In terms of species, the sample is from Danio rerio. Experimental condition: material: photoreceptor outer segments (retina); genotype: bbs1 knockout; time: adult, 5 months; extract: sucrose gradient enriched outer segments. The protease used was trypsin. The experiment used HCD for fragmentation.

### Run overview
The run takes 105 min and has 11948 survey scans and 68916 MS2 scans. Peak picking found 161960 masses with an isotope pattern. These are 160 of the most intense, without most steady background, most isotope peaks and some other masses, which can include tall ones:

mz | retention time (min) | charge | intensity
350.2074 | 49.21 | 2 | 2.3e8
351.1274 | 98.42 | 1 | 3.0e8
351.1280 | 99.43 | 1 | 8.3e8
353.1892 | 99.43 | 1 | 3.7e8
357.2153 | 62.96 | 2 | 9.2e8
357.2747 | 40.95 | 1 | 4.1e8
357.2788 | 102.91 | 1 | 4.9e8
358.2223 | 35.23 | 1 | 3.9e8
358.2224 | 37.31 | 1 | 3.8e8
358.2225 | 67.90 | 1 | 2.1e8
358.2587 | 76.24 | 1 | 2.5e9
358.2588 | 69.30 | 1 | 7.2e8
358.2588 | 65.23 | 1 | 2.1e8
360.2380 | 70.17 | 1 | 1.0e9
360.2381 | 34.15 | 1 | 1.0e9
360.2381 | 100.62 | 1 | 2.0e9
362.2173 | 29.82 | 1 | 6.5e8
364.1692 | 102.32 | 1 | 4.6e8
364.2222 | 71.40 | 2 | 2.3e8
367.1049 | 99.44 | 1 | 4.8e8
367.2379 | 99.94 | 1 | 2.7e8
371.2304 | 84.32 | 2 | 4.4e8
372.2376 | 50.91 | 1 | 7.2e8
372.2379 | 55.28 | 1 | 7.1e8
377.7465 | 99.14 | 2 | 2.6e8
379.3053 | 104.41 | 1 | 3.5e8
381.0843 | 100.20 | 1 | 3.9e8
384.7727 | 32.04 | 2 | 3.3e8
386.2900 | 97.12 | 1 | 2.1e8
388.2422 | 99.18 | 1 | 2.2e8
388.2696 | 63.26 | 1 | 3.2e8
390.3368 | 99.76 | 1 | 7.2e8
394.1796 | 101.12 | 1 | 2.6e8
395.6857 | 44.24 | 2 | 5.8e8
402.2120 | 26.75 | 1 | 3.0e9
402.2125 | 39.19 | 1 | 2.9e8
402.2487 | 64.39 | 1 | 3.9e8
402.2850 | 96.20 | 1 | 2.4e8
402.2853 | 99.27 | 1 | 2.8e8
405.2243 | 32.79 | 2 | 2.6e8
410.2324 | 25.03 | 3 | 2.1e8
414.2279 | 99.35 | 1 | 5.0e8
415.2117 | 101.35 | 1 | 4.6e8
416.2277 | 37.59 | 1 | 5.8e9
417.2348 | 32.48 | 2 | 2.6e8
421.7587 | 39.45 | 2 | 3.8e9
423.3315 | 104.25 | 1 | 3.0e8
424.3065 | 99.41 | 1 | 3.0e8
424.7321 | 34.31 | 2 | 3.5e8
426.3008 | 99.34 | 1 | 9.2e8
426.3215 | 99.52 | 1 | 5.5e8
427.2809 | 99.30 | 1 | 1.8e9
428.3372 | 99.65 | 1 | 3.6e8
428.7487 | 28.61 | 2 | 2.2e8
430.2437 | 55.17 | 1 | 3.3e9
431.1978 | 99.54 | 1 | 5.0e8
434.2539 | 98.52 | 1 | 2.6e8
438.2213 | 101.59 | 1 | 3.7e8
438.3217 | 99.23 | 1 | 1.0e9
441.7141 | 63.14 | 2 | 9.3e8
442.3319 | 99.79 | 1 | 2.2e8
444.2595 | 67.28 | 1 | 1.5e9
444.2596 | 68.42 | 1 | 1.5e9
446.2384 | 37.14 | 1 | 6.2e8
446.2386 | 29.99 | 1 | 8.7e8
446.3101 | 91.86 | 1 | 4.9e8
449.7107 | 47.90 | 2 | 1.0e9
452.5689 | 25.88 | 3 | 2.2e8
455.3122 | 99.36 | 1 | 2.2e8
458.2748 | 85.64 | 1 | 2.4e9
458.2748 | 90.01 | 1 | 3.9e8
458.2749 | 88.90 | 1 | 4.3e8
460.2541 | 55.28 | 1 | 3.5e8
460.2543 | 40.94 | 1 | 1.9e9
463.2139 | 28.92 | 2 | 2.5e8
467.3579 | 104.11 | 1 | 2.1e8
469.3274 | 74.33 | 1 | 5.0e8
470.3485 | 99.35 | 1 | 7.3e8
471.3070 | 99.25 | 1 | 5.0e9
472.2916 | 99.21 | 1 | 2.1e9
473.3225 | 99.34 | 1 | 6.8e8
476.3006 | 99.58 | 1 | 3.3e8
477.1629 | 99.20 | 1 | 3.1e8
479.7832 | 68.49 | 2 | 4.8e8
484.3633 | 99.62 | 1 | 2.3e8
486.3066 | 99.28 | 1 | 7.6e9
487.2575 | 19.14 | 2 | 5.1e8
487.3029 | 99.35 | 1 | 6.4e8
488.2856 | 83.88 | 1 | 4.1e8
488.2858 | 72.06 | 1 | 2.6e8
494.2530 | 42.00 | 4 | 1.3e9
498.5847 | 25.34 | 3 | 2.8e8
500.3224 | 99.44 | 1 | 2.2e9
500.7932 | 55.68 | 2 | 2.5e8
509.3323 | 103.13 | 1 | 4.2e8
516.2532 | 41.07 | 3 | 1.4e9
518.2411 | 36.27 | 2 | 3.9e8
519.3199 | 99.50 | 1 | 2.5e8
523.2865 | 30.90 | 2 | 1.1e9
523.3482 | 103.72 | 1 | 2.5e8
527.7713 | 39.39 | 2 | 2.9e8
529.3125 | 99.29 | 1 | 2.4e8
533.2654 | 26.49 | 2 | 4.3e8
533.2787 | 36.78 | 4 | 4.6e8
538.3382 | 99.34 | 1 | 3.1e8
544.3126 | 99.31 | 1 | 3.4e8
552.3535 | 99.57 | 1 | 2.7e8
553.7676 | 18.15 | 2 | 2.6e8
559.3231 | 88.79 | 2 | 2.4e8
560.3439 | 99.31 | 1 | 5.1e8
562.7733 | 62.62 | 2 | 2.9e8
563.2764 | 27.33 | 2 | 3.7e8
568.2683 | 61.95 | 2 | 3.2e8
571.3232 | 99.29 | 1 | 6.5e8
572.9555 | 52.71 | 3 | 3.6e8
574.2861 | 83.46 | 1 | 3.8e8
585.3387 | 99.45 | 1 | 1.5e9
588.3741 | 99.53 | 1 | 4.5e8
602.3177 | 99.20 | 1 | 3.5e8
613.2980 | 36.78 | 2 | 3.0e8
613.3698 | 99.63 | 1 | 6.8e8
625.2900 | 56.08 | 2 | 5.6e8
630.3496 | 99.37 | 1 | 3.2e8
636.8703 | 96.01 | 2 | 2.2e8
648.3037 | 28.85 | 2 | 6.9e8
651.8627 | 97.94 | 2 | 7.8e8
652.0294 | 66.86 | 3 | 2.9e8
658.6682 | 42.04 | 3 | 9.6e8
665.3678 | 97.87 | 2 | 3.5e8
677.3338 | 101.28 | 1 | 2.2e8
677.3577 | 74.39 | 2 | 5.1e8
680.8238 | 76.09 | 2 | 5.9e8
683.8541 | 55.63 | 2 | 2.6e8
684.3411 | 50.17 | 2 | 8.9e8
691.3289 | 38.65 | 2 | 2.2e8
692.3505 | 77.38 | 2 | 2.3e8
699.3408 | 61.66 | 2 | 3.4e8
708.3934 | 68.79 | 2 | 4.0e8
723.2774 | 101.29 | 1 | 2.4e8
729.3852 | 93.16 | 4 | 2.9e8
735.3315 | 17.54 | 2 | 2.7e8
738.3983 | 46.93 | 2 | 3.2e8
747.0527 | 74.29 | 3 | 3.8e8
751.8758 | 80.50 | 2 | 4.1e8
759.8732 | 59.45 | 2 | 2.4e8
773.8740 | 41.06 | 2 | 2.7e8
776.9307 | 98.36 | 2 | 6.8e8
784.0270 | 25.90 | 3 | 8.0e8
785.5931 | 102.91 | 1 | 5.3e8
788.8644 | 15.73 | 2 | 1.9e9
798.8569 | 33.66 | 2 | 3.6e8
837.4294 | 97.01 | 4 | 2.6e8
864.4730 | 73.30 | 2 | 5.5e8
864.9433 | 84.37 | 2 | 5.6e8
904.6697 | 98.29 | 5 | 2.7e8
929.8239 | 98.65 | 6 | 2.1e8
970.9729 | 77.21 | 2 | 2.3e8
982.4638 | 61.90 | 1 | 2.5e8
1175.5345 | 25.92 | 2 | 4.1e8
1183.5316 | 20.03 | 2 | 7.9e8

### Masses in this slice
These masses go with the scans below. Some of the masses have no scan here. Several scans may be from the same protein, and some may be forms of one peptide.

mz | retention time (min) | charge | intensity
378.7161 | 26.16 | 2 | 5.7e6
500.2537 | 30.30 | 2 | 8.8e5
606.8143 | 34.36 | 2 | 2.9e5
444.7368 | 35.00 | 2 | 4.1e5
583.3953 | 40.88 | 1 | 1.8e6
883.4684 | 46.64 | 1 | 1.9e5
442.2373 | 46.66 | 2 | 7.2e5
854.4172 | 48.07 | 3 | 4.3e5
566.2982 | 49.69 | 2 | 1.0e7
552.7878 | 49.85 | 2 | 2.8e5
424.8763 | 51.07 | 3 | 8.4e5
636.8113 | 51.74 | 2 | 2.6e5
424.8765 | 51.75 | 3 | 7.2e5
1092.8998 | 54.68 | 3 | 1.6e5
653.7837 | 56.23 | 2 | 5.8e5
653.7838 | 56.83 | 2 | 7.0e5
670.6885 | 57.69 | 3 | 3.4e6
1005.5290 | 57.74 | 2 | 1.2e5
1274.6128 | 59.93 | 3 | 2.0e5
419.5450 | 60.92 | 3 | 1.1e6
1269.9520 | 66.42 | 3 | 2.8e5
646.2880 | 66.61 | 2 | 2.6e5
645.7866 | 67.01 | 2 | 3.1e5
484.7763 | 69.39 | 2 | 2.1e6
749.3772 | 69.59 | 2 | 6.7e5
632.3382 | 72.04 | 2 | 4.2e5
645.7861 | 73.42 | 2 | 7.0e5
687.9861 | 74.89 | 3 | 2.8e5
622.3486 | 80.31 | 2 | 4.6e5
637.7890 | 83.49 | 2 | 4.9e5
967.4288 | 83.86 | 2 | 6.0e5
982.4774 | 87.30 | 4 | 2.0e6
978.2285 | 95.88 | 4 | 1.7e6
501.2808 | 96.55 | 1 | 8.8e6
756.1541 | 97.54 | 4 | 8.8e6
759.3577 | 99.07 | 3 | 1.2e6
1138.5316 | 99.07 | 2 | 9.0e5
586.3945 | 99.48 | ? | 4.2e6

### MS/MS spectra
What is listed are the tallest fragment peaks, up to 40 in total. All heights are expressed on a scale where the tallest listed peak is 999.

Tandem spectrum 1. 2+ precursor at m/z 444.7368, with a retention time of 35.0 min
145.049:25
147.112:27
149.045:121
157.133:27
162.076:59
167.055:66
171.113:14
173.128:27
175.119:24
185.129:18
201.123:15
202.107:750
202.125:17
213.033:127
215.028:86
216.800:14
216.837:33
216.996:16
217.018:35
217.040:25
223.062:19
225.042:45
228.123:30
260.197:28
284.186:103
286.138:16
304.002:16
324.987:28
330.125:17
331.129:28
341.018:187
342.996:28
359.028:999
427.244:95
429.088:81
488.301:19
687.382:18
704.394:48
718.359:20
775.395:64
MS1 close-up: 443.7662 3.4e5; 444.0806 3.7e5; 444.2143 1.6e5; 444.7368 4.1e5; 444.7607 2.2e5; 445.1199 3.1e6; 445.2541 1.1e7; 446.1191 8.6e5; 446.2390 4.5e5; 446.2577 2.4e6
Match: LGDVEDIK [90%]
Source protein: ATPase H+ transporting accessory protein 1 like b precursor (atp6ap1lb, A0A8M1P1M5)
Fragment assignments:
ion	m/z
y1	147.112
y2	260.197
y6	718.359
b2	171.113
b3	286.138

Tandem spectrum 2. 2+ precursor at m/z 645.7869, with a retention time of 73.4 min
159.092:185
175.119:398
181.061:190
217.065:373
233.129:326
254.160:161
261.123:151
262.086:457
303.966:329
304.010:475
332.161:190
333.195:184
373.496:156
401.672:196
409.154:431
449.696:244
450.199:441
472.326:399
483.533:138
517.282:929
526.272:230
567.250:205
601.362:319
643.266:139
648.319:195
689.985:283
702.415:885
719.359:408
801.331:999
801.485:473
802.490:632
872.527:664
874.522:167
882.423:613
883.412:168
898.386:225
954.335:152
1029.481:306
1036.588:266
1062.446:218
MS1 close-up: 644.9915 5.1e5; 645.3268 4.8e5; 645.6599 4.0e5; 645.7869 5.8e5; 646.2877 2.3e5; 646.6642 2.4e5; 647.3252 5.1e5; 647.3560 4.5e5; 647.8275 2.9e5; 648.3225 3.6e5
Match: M[Oxidation]NFYAMPSWK [99%]
Source protein: Villin-1 (vil1, F1QVU3)
Fragment assignments:
ion	m/z
y2	333.195
y4	517.282
y5	648.319
y6	719.359
y7	882.423
y8	1029.481
b2	262.086
b3	409.154
b5	643.266
W immonium	159.092

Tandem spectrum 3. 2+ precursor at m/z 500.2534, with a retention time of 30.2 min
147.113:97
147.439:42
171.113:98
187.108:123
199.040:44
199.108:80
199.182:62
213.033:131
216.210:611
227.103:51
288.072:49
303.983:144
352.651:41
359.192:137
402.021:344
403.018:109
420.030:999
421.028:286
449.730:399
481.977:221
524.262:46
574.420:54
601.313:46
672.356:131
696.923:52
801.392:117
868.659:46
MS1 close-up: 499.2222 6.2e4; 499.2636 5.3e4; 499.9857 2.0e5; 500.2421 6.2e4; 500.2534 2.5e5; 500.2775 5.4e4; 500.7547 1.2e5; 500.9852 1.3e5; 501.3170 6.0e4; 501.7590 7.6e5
Match: TPEAELPDK [99%]
Source protein: ATPase H+ transporting accessory protein 1 like b precursor (atp6ap1lb, A0A8M1P1M5)
Fragment assignments:
ion	m/z
y1	147.113
y3	359.192
y5	601.313
y6	672.356
y7	801.392
y8++	449.730
b2	199.108
a2	171.113

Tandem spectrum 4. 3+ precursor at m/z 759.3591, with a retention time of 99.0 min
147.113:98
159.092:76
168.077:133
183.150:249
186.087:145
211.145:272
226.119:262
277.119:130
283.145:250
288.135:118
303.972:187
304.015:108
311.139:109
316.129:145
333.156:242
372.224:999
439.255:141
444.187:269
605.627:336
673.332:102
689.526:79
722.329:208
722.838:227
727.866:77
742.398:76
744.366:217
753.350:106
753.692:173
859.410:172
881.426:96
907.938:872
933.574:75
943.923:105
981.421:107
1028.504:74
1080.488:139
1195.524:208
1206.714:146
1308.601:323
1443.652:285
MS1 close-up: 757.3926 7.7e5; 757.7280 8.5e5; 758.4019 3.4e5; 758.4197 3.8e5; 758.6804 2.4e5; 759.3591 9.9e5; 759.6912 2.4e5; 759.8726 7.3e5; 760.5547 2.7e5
Match: QGFEPPTFTGWFHAWDPQK [99%]
Source protein: Villin-1 (vil1, F1QVU3)
Fragment assignments:
ion	m/z
y1	147.113
y3	372.224
y5	673.332
y6	744.366
y7	881.426
y8	1028.504
y14++	859.410
y15++	907.938
b2	186.087
b3	333.156
b2-H2O	168.077
b3-NH3	316.129
b4-H2O	444.187
b16-H2O++	943.923
parent-H2O+++	753.350
PQ internal	226.119
FE internal	277.119
W immonium	159.092
parent-H2O+++ M+1	753.692
Apparently also in the isolation window: PIIDVENM[Oxidation]TDLDK, 2+, precursor 759.87. Ions: b2 211.145, b4 439.255, y8 981.421, y9 1080.488, y11 1308.601

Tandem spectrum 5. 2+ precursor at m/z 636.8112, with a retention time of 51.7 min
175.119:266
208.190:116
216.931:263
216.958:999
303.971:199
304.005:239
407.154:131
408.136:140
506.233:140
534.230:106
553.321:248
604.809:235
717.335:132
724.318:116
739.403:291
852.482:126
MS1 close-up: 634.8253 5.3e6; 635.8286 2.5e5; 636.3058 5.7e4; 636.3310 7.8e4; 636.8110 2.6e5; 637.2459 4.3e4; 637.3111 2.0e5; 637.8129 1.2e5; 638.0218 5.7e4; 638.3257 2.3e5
Match: SADM[Oxidation]LWHIQR [90%]
Source protein: L-lactate dehydrogenase B-B chain (ldhbb, Q6DGK2)
Fragment assignments:
ion	m/z
y1	175.119
y4	553.321
y5	739.403
y6	852.482
b5	534.230
parent-CH4SO++	604.809

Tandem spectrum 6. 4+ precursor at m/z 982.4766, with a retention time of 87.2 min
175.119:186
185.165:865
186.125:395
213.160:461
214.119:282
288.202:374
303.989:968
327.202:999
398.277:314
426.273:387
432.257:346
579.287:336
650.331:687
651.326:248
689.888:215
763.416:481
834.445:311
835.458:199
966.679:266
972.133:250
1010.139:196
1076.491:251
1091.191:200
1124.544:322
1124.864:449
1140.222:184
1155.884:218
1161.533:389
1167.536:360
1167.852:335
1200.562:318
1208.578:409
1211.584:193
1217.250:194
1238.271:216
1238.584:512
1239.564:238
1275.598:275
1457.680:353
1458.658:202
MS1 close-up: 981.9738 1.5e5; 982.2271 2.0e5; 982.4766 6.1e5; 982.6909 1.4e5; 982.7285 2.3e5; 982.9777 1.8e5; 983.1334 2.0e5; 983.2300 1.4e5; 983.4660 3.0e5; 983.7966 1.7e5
Match: LVNVQTEDLPEGVDPTRKEDYLSDDDFALAM[Oxidation]GISR selected as M+2 [90%]
Source protein: Villin-1 (vil1, F1QVU3)
Fragment assignments:
ion	m/z
y1	175.119
y4	432.257
y5	579.287
y6	650.331
y7	763.416
y8	834.445
y11	1211.584
y21++	1208.578
b2	213.160
b3	327.202
b4	426.273
a2	185.165
a4	398.277
VN-CO internal	186.125
VN internal	214.119

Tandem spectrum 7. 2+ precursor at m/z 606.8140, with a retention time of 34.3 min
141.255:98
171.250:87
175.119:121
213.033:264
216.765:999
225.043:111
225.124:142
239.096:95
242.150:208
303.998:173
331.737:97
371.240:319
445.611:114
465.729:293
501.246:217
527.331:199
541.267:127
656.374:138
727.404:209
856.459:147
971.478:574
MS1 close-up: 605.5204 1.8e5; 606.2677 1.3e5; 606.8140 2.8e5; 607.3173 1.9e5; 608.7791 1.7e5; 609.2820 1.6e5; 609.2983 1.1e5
Match: LQDEAEGVPVR [99%]
Source protein: Regulator of G-protein signaling 6 (rgs6, Q38JL1)
Fragment assignments:
ion	m/z
y1	175.119
y3	371.240
y5	527.331
y6	656.374
y7	727.404
y8	856.459
y9	971.478
b2	242.150
y10-H2O++	541.267
b2-NH3	225.124

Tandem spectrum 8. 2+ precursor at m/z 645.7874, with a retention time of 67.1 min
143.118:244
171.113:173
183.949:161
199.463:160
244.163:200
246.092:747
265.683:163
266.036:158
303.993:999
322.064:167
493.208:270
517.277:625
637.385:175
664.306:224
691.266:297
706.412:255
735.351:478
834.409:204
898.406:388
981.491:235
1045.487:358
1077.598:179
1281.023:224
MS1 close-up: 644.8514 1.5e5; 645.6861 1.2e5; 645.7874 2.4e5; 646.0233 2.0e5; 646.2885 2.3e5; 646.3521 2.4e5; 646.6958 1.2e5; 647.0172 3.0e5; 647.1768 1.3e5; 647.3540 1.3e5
Match: MNFYAM[Oxidation]PSWK [99%]
Source protein: Villin-1 (vil1, F1QVU3)
Fragment assignments:
ion	m/z
y4	517.277
y5	664.306
y6	735.351
y7	898.406
y8	1045.487
b2	246.092
y7-CH4SO	834.409

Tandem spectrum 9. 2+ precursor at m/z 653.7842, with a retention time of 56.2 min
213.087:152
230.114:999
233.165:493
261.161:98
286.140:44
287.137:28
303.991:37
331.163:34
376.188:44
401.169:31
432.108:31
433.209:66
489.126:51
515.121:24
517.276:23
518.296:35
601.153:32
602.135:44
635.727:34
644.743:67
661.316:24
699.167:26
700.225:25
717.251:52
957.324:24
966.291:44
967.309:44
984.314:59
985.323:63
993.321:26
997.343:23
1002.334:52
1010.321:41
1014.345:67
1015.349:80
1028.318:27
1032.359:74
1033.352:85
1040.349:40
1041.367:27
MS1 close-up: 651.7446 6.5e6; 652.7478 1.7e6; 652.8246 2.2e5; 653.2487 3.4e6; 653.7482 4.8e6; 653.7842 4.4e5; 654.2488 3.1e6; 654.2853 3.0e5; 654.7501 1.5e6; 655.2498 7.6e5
Match: M[Oxidation]NFYAM[Oxidation]PSWK [60%]
Source protein: Villin-1 (vil1, F1QVU3), if the peptide is right
Fragment assignments:
ion	m/z
y4	517.276

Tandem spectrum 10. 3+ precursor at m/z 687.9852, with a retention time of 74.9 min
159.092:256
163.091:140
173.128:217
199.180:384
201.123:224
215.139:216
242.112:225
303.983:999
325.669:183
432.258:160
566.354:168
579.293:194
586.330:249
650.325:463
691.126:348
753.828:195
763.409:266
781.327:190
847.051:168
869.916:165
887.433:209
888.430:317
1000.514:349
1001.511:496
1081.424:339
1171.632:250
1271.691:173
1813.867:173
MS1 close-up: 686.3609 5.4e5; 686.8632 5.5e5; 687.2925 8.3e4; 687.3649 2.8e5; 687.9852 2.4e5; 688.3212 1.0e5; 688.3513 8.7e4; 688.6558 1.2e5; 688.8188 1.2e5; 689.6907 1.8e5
Match: KEDYLSDDDFALAM[Oxidation]GISR [90%]
Source protein: Villin-1 (vil1, F1QVU3)
Fragment assignments:
ion	m/z
y4	432.258
y5	579.293
y6	650.325
y6++	325.669
y7	763.409
b9	1081.424
y6-CH4SO	586.330

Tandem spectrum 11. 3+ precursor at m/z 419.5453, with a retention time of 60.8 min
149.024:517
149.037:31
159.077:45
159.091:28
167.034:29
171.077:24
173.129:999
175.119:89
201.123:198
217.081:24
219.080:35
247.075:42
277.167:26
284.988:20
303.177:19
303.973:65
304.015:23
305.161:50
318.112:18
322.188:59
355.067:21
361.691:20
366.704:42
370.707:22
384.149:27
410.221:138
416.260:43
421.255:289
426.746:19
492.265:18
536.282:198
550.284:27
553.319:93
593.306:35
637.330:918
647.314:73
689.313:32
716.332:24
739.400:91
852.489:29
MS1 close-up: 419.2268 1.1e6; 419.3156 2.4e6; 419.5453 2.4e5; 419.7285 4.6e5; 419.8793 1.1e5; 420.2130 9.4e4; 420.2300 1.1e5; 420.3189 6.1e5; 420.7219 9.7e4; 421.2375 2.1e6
Compared with scan 5, the neutral mass is about 15.99 Da lighter. The peaks in common include scan 5's y1, y4, y5 and y6.
Match: SADMLWHIQR [90%]
Source protein: L-lactate dehydrogenase B-B chain (ldhbb, Q6DGK2)
Fragment assignments:
ion	m/z
y1	175.119
y2	303.177
y3	416.260
y4	553.319
y4++	277.167
y5	739.400
y6	852.489
y6++	426.746
y7++	492.265
b2	159.077
y5-NH3++	361.691
W immonium	159.091

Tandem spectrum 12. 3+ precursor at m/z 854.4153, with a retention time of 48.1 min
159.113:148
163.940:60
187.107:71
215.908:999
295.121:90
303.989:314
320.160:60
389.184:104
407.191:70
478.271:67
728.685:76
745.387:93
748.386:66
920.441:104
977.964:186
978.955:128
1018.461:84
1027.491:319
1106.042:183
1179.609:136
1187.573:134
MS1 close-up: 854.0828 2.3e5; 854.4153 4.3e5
Match: SVYGVVDDTQTQSPVHTPAQQSSK selected as M+2 [90%]
Source protein: Regulator of G-protein signaling 6 (rgs6, Q38JL1)
Fragment assignments:
ion	m/z
y7	745.387
y11	1179.609
y14++	748.386
y17++	920.441
y18++	977.964
y19++	1027.491
b2	187.107
b4	407.191
b4-H2O	389.184
a2	159.113
VYG internal	320.160

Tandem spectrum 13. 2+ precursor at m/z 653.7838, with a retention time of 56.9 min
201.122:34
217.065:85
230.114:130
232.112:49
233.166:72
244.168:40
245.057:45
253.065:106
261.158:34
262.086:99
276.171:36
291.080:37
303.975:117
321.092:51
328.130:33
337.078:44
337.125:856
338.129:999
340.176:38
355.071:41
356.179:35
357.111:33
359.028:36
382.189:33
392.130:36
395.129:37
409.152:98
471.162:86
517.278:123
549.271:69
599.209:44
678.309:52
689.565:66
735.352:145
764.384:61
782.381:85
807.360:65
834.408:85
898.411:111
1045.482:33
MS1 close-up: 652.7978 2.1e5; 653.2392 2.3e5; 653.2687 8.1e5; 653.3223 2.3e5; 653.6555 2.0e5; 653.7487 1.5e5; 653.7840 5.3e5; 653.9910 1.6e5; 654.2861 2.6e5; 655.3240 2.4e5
Against scan 8, the neutral mass is about 15.99 Da heavier. Recurring here: that scan's y4, y6, y7 and y8. Shifted by that mass: that scan's b2 to 262.086.
Match: M[Oxidation]NFYAM[Oxidation]PSWK [90%]
Source protein: Villin-1 (vil1, F1QVU3)
Fragment assignments:
ion	m/z
y4	517.278
y6	735.352
y7	898.411
y8	1045.482
b2	262.086
b3	409.152
b2-NH3	245.057
b3-NH3	392.130

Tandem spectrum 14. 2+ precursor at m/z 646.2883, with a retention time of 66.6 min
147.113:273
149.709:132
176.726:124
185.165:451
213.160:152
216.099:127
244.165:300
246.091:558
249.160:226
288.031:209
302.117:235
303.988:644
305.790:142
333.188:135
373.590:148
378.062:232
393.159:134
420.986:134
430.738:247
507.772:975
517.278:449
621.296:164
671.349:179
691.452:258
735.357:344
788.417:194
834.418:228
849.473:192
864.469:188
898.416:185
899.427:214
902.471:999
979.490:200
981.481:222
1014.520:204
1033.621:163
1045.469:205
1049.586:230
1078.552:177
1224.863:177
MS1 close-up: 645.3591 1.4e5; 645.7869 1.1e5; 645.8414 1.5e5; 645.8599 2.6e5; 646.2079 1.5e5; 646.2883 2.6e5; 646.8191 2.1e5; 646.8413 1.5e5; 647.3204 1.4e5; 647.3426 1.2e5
Match: MNFYAM[Oxidation]PSWK selected as M+1 [99%]
Source protein: Villin-1 (vil1, F1QVU3)
Fragment assignments:
ion	m/z
y1	147.113
y2	333.188
y4	517.278
y6	735.357
y7	898.416
y8	1045.469
b2	246.091
b3	393.159
y6-CH4SO	671.349
y7-CH4SO	834.418
y8-CH4SO	981.481
y7 M+1	899.427

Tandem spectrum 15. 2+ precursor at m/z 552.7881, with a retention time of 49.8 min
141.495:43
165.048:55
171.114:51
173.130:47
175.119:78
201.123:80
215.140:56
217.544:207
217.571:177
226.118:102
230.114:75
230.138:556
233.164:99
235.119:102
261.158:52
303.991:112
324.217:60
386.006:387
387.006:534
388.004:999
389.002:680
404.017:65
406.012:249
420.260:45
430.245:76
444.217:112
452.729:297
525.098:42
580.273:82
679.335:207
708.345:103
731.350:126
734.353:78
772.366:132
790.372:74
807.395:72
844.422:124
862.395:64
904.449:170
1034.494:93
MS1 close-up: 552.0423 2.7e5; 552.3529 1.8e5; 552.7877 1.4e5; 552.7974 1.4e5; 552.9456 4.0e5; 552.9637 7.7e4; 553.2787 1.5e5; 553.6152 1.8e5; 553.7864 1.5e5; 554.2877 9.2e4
Match: ISPQVFEER [99%]
Source protein: Large ribosomal subunit protein uL30m (mrpl30, Q502J9)
Fragment assignments:
ion	m/z
y1	175.119
y4	580.273
y5	679.335
y6	807.395
y7	904.449
y7++	452.729
b2	201.123
y6-NH3	790.372
y7-NH3++	444.217
a2	173.130

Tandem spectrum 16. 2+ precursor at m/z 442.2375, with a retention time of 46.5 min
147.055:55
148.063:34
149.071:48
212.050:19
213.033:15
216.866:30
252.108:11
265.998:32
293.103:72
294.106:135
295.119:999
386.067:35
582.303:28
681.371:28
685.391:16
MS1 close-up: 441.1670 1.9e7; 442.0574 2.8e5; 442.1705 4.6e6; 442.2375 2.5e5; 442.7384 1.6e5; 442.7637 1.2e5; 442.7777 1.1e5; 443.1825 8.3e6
Match: TTVYFPR [90%]
Source protein: ATPase H+ transporting accessory protein 1 like b precursor (atp6ap1lb, A0A8M1P1M5)
Fragment assignments:
ion	m/z
y4	582.303
y5	681.371

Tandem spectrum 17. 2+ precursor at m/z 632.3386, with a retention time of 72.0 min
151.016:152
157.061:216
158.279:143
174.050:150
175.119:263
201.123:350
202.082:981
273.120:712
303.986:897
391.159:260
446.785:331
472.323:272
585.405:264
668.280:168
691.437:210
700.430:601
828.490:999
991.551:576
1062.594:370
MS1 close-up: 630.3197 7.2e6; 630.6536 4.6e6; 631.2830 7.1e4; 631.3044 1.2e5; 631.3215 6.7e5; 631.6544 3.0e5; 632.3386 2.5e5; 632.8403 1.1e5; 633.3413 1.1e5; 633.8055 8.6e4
Match: SNAYQDLLLAR [99%]
Source protein: Regulator of G-protein signaling 6 (rgs6, Q38JL1)
Fragment assignments:
ion	m/z
y1	175.119
y4	472.323
y5	585.405
y6	700.430
y7	828.490
y8	991.551
y9	1062.594
b2	202.082
b3	273.120

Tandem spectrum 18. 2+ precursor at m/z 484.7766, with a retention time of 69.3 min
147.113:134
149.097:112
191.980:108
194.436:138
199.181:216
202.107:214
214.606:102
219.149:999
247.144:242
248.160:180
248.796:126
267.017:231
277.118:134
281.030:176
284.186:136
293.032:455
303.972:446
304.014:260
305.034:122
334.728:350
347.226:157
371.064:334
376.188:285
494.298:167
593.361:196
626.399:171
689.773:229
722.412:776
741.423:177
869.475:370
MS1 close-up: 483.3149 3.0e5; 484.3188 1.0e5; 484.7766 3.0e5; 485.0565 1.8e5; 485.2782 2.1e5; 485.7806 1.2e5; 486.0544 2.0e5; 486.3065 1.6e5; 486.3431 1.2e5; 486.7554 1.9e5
Match: VFEVFVTK [99%]
Source protein: SRA stem-loop-interacting RNA-binding protein (slirp, X1WCD3)
Fragment assignments:
ion	m/z
y1	147.113
y2	248.160
y3	347.226
y4	494.298
y5	593.361
y6	722.412
y7	869.475
b2	247.144
b3	376.188
a2	219.149
FE internal	277.118

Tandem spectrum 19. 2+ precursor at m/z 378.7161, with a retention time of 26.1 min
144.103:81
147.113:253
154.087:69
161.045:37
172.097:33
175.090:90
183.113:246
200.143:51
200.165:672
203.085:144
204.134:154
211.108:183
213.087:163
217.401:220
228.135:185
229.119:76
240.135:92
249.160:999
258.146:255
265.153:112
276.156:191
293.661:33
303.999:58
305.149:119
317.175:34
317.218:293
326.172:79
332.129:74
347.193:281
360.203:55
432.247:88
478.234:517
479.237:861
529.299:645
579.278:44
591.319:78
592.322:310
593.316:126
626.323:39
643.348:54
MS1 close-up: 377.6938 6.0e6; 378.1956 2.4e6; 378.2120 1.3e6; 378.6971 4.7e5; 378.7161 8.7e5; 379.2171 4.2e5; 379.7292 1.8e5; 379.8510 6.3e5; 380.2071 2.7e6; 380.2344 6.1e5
Match: LNPDIGK [99%]
Source protein: L-lactate dehydrogenase B-B chain (ldhbb, Q6DGK2)
Fragment assignments:
ion	m/z
y1	147.113
y2	204.134
y3	317.218
y4	432.247
y5	529.299
y5++	265.153
y6	643.348
b2	228.135
b2-NH3	211.108
a2	200.143
PDI internal	326.172

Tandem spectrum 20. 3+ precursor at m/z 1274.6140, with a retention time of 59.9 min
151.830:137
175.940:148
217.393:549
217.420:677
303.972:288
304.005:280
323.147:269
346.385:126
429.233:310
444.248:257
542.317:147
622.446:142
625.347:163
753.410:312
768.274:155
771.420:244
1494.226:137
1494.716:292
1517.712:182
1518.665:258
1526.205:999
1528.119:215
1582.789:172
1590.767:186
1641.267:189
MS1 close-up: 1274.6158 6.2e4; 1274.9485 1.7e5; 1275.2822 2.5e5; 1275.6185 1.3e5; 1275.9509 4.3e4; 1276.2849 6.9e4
Match: ITVDLTQPSSNQTNSSNSTQGGSM[Oxidation]PRPVTQTFPAEK [60%]
Source protein: Villin-1 (vil1, F1QVU3), if the peptide is right
Fragment assignments:
ion	m/z
y4	444.248
y29++	1526.205
b4	429.233
b5	542.317
b7	771.420
b7-H2O	753.410

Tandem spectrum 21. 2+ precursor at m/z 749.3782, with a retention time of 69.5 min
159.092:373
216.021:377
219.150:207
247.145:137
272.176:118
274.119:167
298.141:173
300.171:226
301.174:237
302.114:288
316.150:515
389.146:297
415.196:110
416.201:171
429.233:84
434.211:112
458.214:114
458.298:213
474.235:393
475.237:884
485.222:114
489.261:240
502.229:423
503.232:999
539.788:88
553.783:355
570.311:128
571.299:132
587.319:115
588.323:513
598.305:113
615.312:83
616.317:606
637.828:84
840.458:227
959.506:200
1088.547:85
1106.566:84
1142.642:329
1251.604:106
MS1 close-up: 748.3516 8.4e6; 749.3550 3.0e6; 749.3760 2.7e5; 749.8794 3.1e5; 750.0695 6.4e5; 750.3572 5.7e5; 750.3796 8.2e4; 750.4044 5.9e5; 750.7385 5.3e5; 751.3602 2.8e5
Match: VFYEGTDLDPTLK [90%]
Source protein: Cytochrome c oxidase assembly protein COX20, mitochondrial (cox20, Q6DH88)
Fragment assignments:
ion	m/z
y4	458.298
y9	959.506
y10	1088.547
y11	1251.604
b2	247.145
a2	219.150

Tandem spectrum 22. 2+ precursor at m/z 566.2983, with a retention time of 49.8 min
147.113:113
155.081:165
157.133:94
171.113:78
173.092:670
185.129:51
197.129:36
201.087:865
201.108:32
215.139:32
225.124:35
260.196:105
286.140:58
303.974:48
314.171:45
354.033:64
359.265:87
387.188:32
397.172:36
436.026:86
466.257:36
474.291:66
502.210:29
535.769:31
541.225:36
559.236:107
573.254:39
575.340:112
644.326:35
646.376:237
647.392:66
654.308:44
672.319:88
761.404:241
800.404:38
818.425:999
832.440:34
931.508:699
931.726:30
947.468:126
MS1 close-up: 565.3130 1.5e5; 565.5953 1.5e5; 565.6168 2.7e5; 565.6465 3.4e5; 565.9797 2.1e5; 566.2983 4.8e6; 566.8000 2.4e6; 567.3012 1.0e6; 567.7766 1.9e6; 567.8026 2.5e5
Match: AELGDATDVIK [99%]
Source protein: Villin-1 (vil1, F1QVU3)
Fragment assignments:
ion	m/z
y1	147.113
y2	260.196
y3	359.265
y4	474.291
y5	575.340
y6	646.376
y7	761.404
y8	818.425
y9	931.508
y9++	466.257
b2	201.087
b3	314.171
a2	173.092
LG internal	171.113
LGD internal	286.140
ATDV internal	387.188

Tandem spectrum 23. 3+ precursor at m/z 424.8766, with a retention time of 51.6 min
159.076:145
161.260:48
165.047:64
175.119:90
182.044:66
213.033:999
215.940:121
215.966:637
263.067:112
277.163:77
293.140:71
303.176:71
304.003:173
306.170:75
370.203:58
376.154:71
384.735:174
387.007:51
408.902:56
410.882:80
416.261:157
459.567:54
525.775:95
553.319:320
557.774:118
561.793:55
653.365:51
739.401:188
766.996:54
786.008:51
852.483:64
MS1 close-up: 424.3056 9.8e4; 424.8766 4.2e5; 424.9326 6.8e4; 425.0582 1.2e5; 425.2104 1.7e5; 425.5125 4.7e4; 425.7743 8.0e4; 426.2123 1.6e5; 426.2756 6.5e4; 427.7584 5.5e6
Same neutral mass as scan 5, in a different charge state and at about the same time. Recurring here: scan 5's y1, y4, y5 and y6.
Match: SADM[Oxidation]LWHIQR [99%]
Source protein: L-lactate dehydrogenase B-B chain (ldhbb, Q6DGK2)
Fragment assignments:
ion	m/z
y1	175.119
y2	303.176
y3	416.261
y4	553.319
y4++	277.163
y5	739.401
y5++	370.203
y6	852.483
y8++	557.774
b2	159.076
y8-CH4SO++	525.775
DM[Oxidation]L internal	376.154

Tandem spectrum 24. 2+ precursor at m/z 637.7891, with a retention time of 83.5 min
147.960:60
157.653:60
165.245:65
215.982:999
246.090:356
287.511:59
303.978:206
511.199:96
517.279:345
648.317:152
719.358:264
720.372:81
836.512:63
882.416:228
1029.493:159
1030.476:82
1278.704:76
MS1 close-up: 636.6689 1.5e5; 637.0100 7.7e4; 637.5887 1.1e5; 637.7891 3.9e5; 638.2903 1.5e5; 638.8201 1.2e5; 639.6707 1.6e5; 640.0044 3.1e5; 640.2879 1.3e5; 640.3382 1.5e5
Against scan 2, the neutral mass is about 16.00 Da lighter. Shared peaks include scan 2's y4, y5, y6, y7 and y8. Moved by the same mass: that scan's b2 to 246.090.
Match: MNFYAMPSWK [99%]
Source protein: Villin-1 (vil1, F1QVU3)
Fragment assignments:
ion	m/z
y4	517.279
y5	648.317
y6	719.358
y7	882.416
y8	1029.493
b2	246.090

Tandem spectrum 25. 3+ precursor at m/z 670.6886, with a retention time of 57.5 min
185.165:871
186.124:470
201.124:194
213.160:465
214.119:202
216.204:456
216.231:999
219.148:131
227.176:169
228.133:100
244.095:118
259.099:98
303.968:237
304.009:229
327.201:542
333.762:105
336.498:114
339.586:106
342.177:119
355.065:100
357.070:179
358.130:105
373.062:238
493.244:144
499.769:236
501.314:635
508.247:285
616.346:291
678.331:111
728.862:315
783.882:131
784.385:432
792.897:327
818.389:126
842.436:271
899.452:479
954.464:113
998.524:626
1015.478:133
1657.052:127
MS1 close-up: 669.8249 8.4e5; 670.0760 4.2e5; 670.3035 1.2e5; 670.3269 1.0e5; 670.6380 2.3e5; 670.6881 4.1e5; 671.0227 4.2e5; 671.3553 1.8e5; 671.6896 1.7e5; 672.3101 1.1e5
Match: LVNVQTEDLPEGVDPTRK [99%]
Source protein: Villin-1 (vil1, F1QVU3)
Fragment assignments:
ion	m/z
y4	501.314
y5	616.346
y9	998.524
y9++	499.769
y12++	678.331
y13++	728.862
y14++	792.897
y15++	842.436
b2	213.160
b3	327.201
b8	899.452
y14-H2O++	783.882
y14-NH3++	784.385
a2	185.165
VN-CO internal	186.124
VN internal	214.119
VQ internal	228.133
NVQ internal	342.177

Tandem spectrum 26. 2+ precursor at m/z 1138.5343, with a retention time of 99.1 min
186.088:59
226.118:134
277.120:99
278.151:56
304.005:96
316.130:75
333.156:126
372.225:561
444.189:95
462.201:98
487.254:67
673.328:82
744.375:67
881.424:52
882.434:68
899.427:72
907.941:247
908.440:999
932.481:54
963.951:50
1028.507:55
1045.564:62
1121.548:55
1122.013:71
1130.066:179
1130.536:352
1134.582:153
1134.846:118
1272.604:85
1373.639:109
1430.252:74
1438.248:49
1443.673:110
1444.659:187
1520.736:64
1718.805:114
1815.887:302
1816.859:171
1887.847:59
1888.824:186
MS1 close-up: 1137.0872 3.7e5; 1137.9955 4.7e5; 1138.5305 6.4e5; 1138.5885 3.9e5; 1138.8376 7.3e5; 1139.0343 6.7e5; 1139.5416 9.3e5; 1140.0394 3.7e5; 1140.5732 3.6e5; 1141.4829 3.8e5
The same neutral mass as scan 4, in a different charge state and at about the same time. Recurring here: that scan's b2, b3, y3, y5, y6, y7, y8 and y15++.
Match: QGFEPPTFTGWFHAWDPQK [99%]
Source protein: Villin-1 (vil1, F1QVU3)
Fragment assignments:
ion	m/z
y3	372.225
y4	487.254
y5	673.328
y6	744.375
y7	881.424
y8	1028.507
y15++	907.941
b2	186.088
b3	333.156
b4	462.201
y15-NH3++	899.427
y16-NH3++	963.951
b3-NH3	316.130
b4-H2O	444.189
b16-NH3	1887.847

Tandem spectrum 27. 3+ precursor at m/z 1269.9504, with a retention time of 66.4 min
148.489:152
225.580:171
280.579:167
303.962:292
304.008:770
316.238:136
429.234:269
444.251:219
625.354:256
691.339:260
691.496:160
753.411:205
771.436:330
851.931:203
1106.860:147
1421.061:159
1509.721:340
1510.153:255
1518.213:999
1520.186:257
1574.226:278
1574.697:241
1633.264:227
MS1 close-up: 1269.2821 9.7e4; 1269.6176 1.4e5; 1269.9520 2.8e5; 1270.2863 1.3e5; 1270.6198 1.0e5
Match: ITVDLTQPSSNQTNSSNSTQGGSMPRPVTQTFPAEK selected as M+2 [60%]
Source protein: Villin-1 (vil1, F1QVU3), if the peptide is right
Fragment assignments:
ion	m/z
y4	444.251
y16++	851.931
y29++	1518.213
b4	429.234
b7	771.436
y29-NH3++	1509.721
b6-H2O	625.354
b7-H2O	753.411

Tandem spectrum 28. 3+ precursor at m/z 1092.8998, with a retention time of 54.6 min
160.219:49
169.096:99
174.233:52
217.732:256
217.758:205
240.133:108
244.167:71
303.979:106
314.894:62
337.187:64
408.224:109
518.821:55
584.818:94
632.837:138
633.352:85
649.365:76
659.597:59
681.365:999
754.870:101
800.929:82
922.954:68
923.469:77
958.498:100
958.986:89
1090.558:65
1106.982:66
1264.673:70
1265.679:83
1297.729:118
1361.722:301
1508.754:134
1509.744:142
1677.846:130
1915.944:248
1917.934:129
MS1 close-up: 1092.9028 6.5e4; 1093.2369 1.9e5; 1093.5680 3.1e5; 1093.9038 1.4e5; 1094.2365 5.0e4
Match: SRPSPAPASAPAPSYAPAPAAPPPM[Oxidation]AVAPAAAQPK [60%]
Source protein: Coiled-coil-helix-coiled-coil-helix domain-containing 10 (chchd10, Q6PBP6), if the peptide is right
Fragment assignments:
ion	m/z
y2	244.167
y13	1264.673
y13++	632.837
y14	1361.722
y14++	681.365
y17++	800.929
b12	1090.558
b16	1508.754
b16++	754.870
b20++	922.954
b21	1915.944
b21++	958.498
y14-CH4SO	1297.729
y14-CH4SO++	649.365
PA internal	169.096
APA internal	240.133
PAPA internal	337.187
PAPAA internal	408.224
y13 M+1	1265.679

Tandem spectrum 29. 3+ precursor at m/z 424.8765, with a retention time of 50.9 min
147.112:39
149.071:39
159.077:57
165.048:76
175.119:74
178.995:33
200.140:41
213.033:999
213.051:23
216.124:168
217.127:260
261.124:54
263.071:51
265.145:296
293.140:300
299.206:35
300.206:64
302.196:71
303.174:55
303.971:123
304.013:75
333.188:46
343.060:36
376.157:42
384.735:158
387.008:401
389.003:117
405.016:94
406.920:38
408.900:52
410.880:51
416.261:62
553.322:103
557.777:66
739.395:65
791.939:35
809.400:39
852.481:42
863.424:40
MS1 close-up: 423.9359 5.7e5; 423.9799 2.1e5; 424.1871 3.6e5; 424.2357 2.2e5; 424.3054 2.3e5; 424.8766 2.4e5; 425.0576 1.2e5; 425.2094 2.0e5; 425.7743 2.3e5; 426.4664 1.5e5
The same neutral mass as scan 5, in a different charge state. The peaks in common include that scan's y1, y4, y5 and y6.
Match: SADM[Oxidation]LWHIQR [90%]
Source protein: L-lactate dehydrogenase B-B chain (ldhbb, Q6DGK2)
Fragment assignments:
ion	m/z
y1	175.119
y2	303.174
y3	416.261
y4	553.322
y5	739.395
y6	852.481
y8++	557.777
b2	159.077

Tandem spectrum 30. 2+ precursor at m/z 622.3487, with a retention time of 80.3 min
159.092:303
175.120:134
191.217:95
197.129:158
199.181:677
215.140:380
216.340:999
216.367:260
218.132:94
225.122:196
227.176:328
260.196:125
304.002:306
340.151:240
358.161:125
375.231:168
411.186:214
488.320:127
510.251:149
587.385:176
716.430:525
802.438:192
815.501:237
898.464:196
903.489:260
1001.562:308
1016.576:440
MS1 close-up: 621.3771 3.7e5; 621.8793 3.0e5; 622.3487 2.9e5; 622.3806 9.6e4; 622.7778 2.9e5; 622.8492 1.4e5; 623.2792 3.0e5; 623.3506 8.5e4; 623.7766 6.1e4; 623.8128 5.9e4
Match: ELDAVEVLVTR [99%]
Source protein: Alpha/beta hydrolase domain-containing protein 17C (abhd17c, Q7ZVZ7)
Fragment assignments:
ion	m/z
y1	175.120
y3	375.231
y4	488.320
y5	587.385
y6	716.430
y7	815.501
y9	1001.562
b3	358.161
b2-H2O	225.122
b3-H2O	340.151
b4-H2O	411.186
b5-H2O	510.251
a2	215.140

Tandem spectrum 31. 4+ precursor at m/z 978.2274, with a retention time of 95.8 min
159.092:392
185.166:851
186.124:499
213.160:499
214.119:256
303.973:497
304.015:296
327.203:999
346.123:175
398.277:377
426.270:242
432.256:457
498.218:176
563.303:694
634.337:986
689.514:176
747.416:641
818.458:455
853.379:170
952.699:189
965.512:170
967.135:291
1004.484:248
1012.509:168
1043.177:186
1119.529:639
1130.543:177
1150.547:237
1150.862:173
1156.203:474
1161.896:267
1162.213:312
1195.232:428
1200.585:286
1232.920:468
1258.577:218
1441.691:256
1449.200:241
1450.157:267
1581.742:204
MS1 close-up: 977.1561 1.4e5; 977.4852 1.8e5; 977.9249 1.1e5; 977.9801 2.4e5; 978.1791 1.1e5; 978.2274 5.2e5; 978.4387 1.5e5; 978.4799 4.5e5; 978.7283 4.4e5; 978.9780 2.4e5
Match: LVNVQTEDLPEGVDPTRKEDYLSDDDFALAMGISR selected as M+1 [90%]
Source protein: Villin-1 (vil1, F1QVU3)
Fragment assignments:
ion	m/z
y4	432.256
y5	563.303
y6	634.337
y7	747.416
y8	818.458
y9	965.512
y21++	1200.585
y26++	1449.200
y31+++	1161.896
y33+++	1232.920
b2	213.160
b3	327.203
b4	426.270
b28++	1581.742
a2	185.166
a4	398.277
VN-CO internal	186.124
VN internal	214.119
TED internal	346.123
PEGVD internal	498.218

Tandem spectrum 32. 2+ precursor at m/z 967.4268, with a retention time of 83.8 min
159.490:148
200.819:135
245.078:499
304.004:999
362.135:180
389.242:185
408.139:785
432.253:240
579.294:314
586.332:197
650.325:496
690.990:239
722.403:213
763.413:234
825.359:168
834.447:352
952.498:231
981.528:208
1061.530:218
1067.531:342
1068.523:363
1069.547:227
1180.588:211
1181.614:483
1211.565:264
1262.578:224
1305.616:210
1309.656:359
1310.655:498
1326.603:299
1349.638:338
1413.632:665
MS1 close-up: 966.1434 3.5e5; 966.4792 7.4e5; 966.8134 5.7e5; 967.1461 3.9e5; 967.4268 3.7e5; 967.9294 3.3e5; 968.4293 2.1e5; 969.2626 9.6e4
Against scan 10, the neutral mass is about 128.09 Da lighter. Recurring here: scan 10's y4, y5, y6 and y7.
Match: EDYLSDDDFALAM[Oxidation]GISR [99%]
Source protein: Villin-1 (vil1, F1QVU3)
Fragment assignments:
ion	m/z
y4	432.253
y5	579.294
y6	650.325
y7	763.413
y8	834.447
y9	981.528
y11	1211.565
y12	1326.603
y13	1413.632
b2	245.078
b3	408.139
y6-CH4SO	586.332
y13-CH4SO	1349.638
Apparently also in the isolation window: LLQTSM[Oxidation]EAVAGQENVEIDTEGYLLEK, 3+, precursor 966.14. Ions: y3 389.242, y8 952.498, y9 1067.531, y11 1309.656

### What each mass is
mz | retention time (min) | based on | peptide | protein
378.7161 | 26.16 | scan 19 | LNPDIGK | ldhbb
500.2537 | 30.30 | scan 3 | TPEAELPDK | atp6ap1lb
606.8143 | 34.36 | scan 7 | LQDEAEGVPVR | rgs6
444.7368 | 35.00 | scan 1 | LGDVEDIK | atp6ap1lb
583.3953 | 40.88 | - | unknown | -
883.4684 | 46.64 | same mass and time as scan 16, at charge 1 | TTVYFPR | atp6ap1lb
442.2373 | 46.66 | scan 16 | TTVYFPR | atp6ap1lb
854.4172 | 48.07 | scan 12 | SVYGVVDDTQTQSPVHTPAQQSSK selected as M+2 | rgs6
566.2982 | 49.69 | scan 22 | AELGDATDVIK | vil1
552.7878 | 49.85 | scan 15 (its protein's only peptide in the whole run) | ISPQVFEER | mrpl30 (rests on one peptide)
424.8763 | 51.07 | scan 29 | SADM[Oxidation]LWHIQR | ldhbb
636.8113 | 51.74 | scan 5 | SADM[Oxidation]LWHIQR | ldhbb
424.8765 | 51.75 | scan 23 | SADM[Oxidation]LWHIQR | ldhbb
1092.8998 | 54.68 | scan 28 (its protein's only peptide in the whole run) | SRPSPAPASAPAPSYAPAPAAPPPM[Oxidation]AVAPAAAQPK (uncertain) | chchd10, if the peptide is right (rests on one peptide)
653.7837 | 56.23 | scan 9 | M[Oxidation]NFYAM[Oxidation]PSWK (uncertain) | vil1, if the peptide is right
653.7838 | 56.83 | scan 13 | M[Oxidation]NFYAM[Oxidation]PSWK | vil1
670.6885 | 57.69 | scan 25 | LVNVQTEDLPEGVDPTRK | vil1
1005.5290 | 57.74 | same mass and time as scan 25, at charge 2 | LVNVQTEDLPEGVDPTRK | vil1
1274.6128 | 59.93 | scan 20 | ITVDLTQPSSNQTNSSNSTQGGSM[Oxidation]PRPVTQTFPAEK (uncertain) | vil1, if the peptide is right
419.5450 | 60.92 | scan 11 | SADMLWHIQR | ldhbb
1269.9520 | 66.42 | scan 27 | ITVDLTQPSSNQTNSSNSTQGGSMPRPVTQTFPAEK selected as M+2 (uncertain) | vil1, if the peptide is right
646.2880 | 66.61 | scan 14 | MNFYAM[Oxidation]PSWK selected as M+1 | vil1
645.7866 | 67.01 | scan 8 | MNFYAM[Oxidation]PSWK | vil1
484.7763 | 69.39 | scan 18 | VFEVFVTK | slirp
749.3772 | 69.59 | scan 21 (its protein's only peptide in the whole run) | VFYEGTDLDPTLK | cox20 (rests on one peptide)
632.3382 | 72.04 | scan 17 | SNAYQDLLLAR | rgs6
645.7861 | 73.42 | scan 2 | M[Oxidation]NFYAMPSWK | vil1
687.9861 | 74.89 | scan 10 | KEDYLSDDDFALAM[Oxidation]GISR | vil1
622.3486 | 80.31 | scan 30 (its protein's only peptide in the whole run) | ELDAVEVLVTR | abhd17c (rests on one peptide)
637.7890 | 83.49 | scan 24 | MNFYAMPSWK | vil1
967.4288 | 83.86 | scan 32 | EDYLSDDDFALAM[Oxidation]GISR | vil1
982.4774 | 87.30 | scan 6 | LVNVQTEDLPEGVDPTRKEDYLSDDDFALAM[Oxidation]GISR selected as M+2 | vil1
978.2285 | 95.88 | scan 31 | LVNVQTEDLPEGVDPTRKEDYLSDDDFALAMGISR selected as M+1 | vil1
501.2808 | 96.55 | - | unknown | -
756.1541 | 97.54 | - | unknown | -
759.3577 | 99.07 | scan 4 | QGFEPPTFTGWFHAWDPQK | vil1
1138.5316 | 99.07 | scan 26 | QGFEPPTFTGWFHAWDPQK | vil1
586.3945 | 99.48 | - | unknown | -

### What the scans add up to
- Scans 1, 3 and 16: 3 peptides of ATPase H+ transporting accessory protein 1 like b precursor (atp6ap1lb, A0A8M1P1M5). These scans cover residues 162-169 and 315-330 of its 333 residues.
- Scans 2, 4, 6, 8, 10, 13, 14, 22, 24, 25, 26, 31 and 32: 7 peptides of Villin-1 (vil1, F1QVU3). These scans cover residues 702-720, 732-742 and 779-823 of its 834 residues. Scans 9, 20 and 27 may belong here too.
- Scans 5, 11, 19, 23 and 29: 2 peptides of L-lactate dehydrogenase B-B chain (ldhbb, Q6DGK2). These scans cover residues 215-221 and 320-329 of its 334 residues.
- Scans 7, 12 and 17: 3 peptides of Regulator of G-protein signaling 6 (rgs6, Q38JL1). These scans cover residues 36-46, 231-254 and 443-453 of its 489 residues.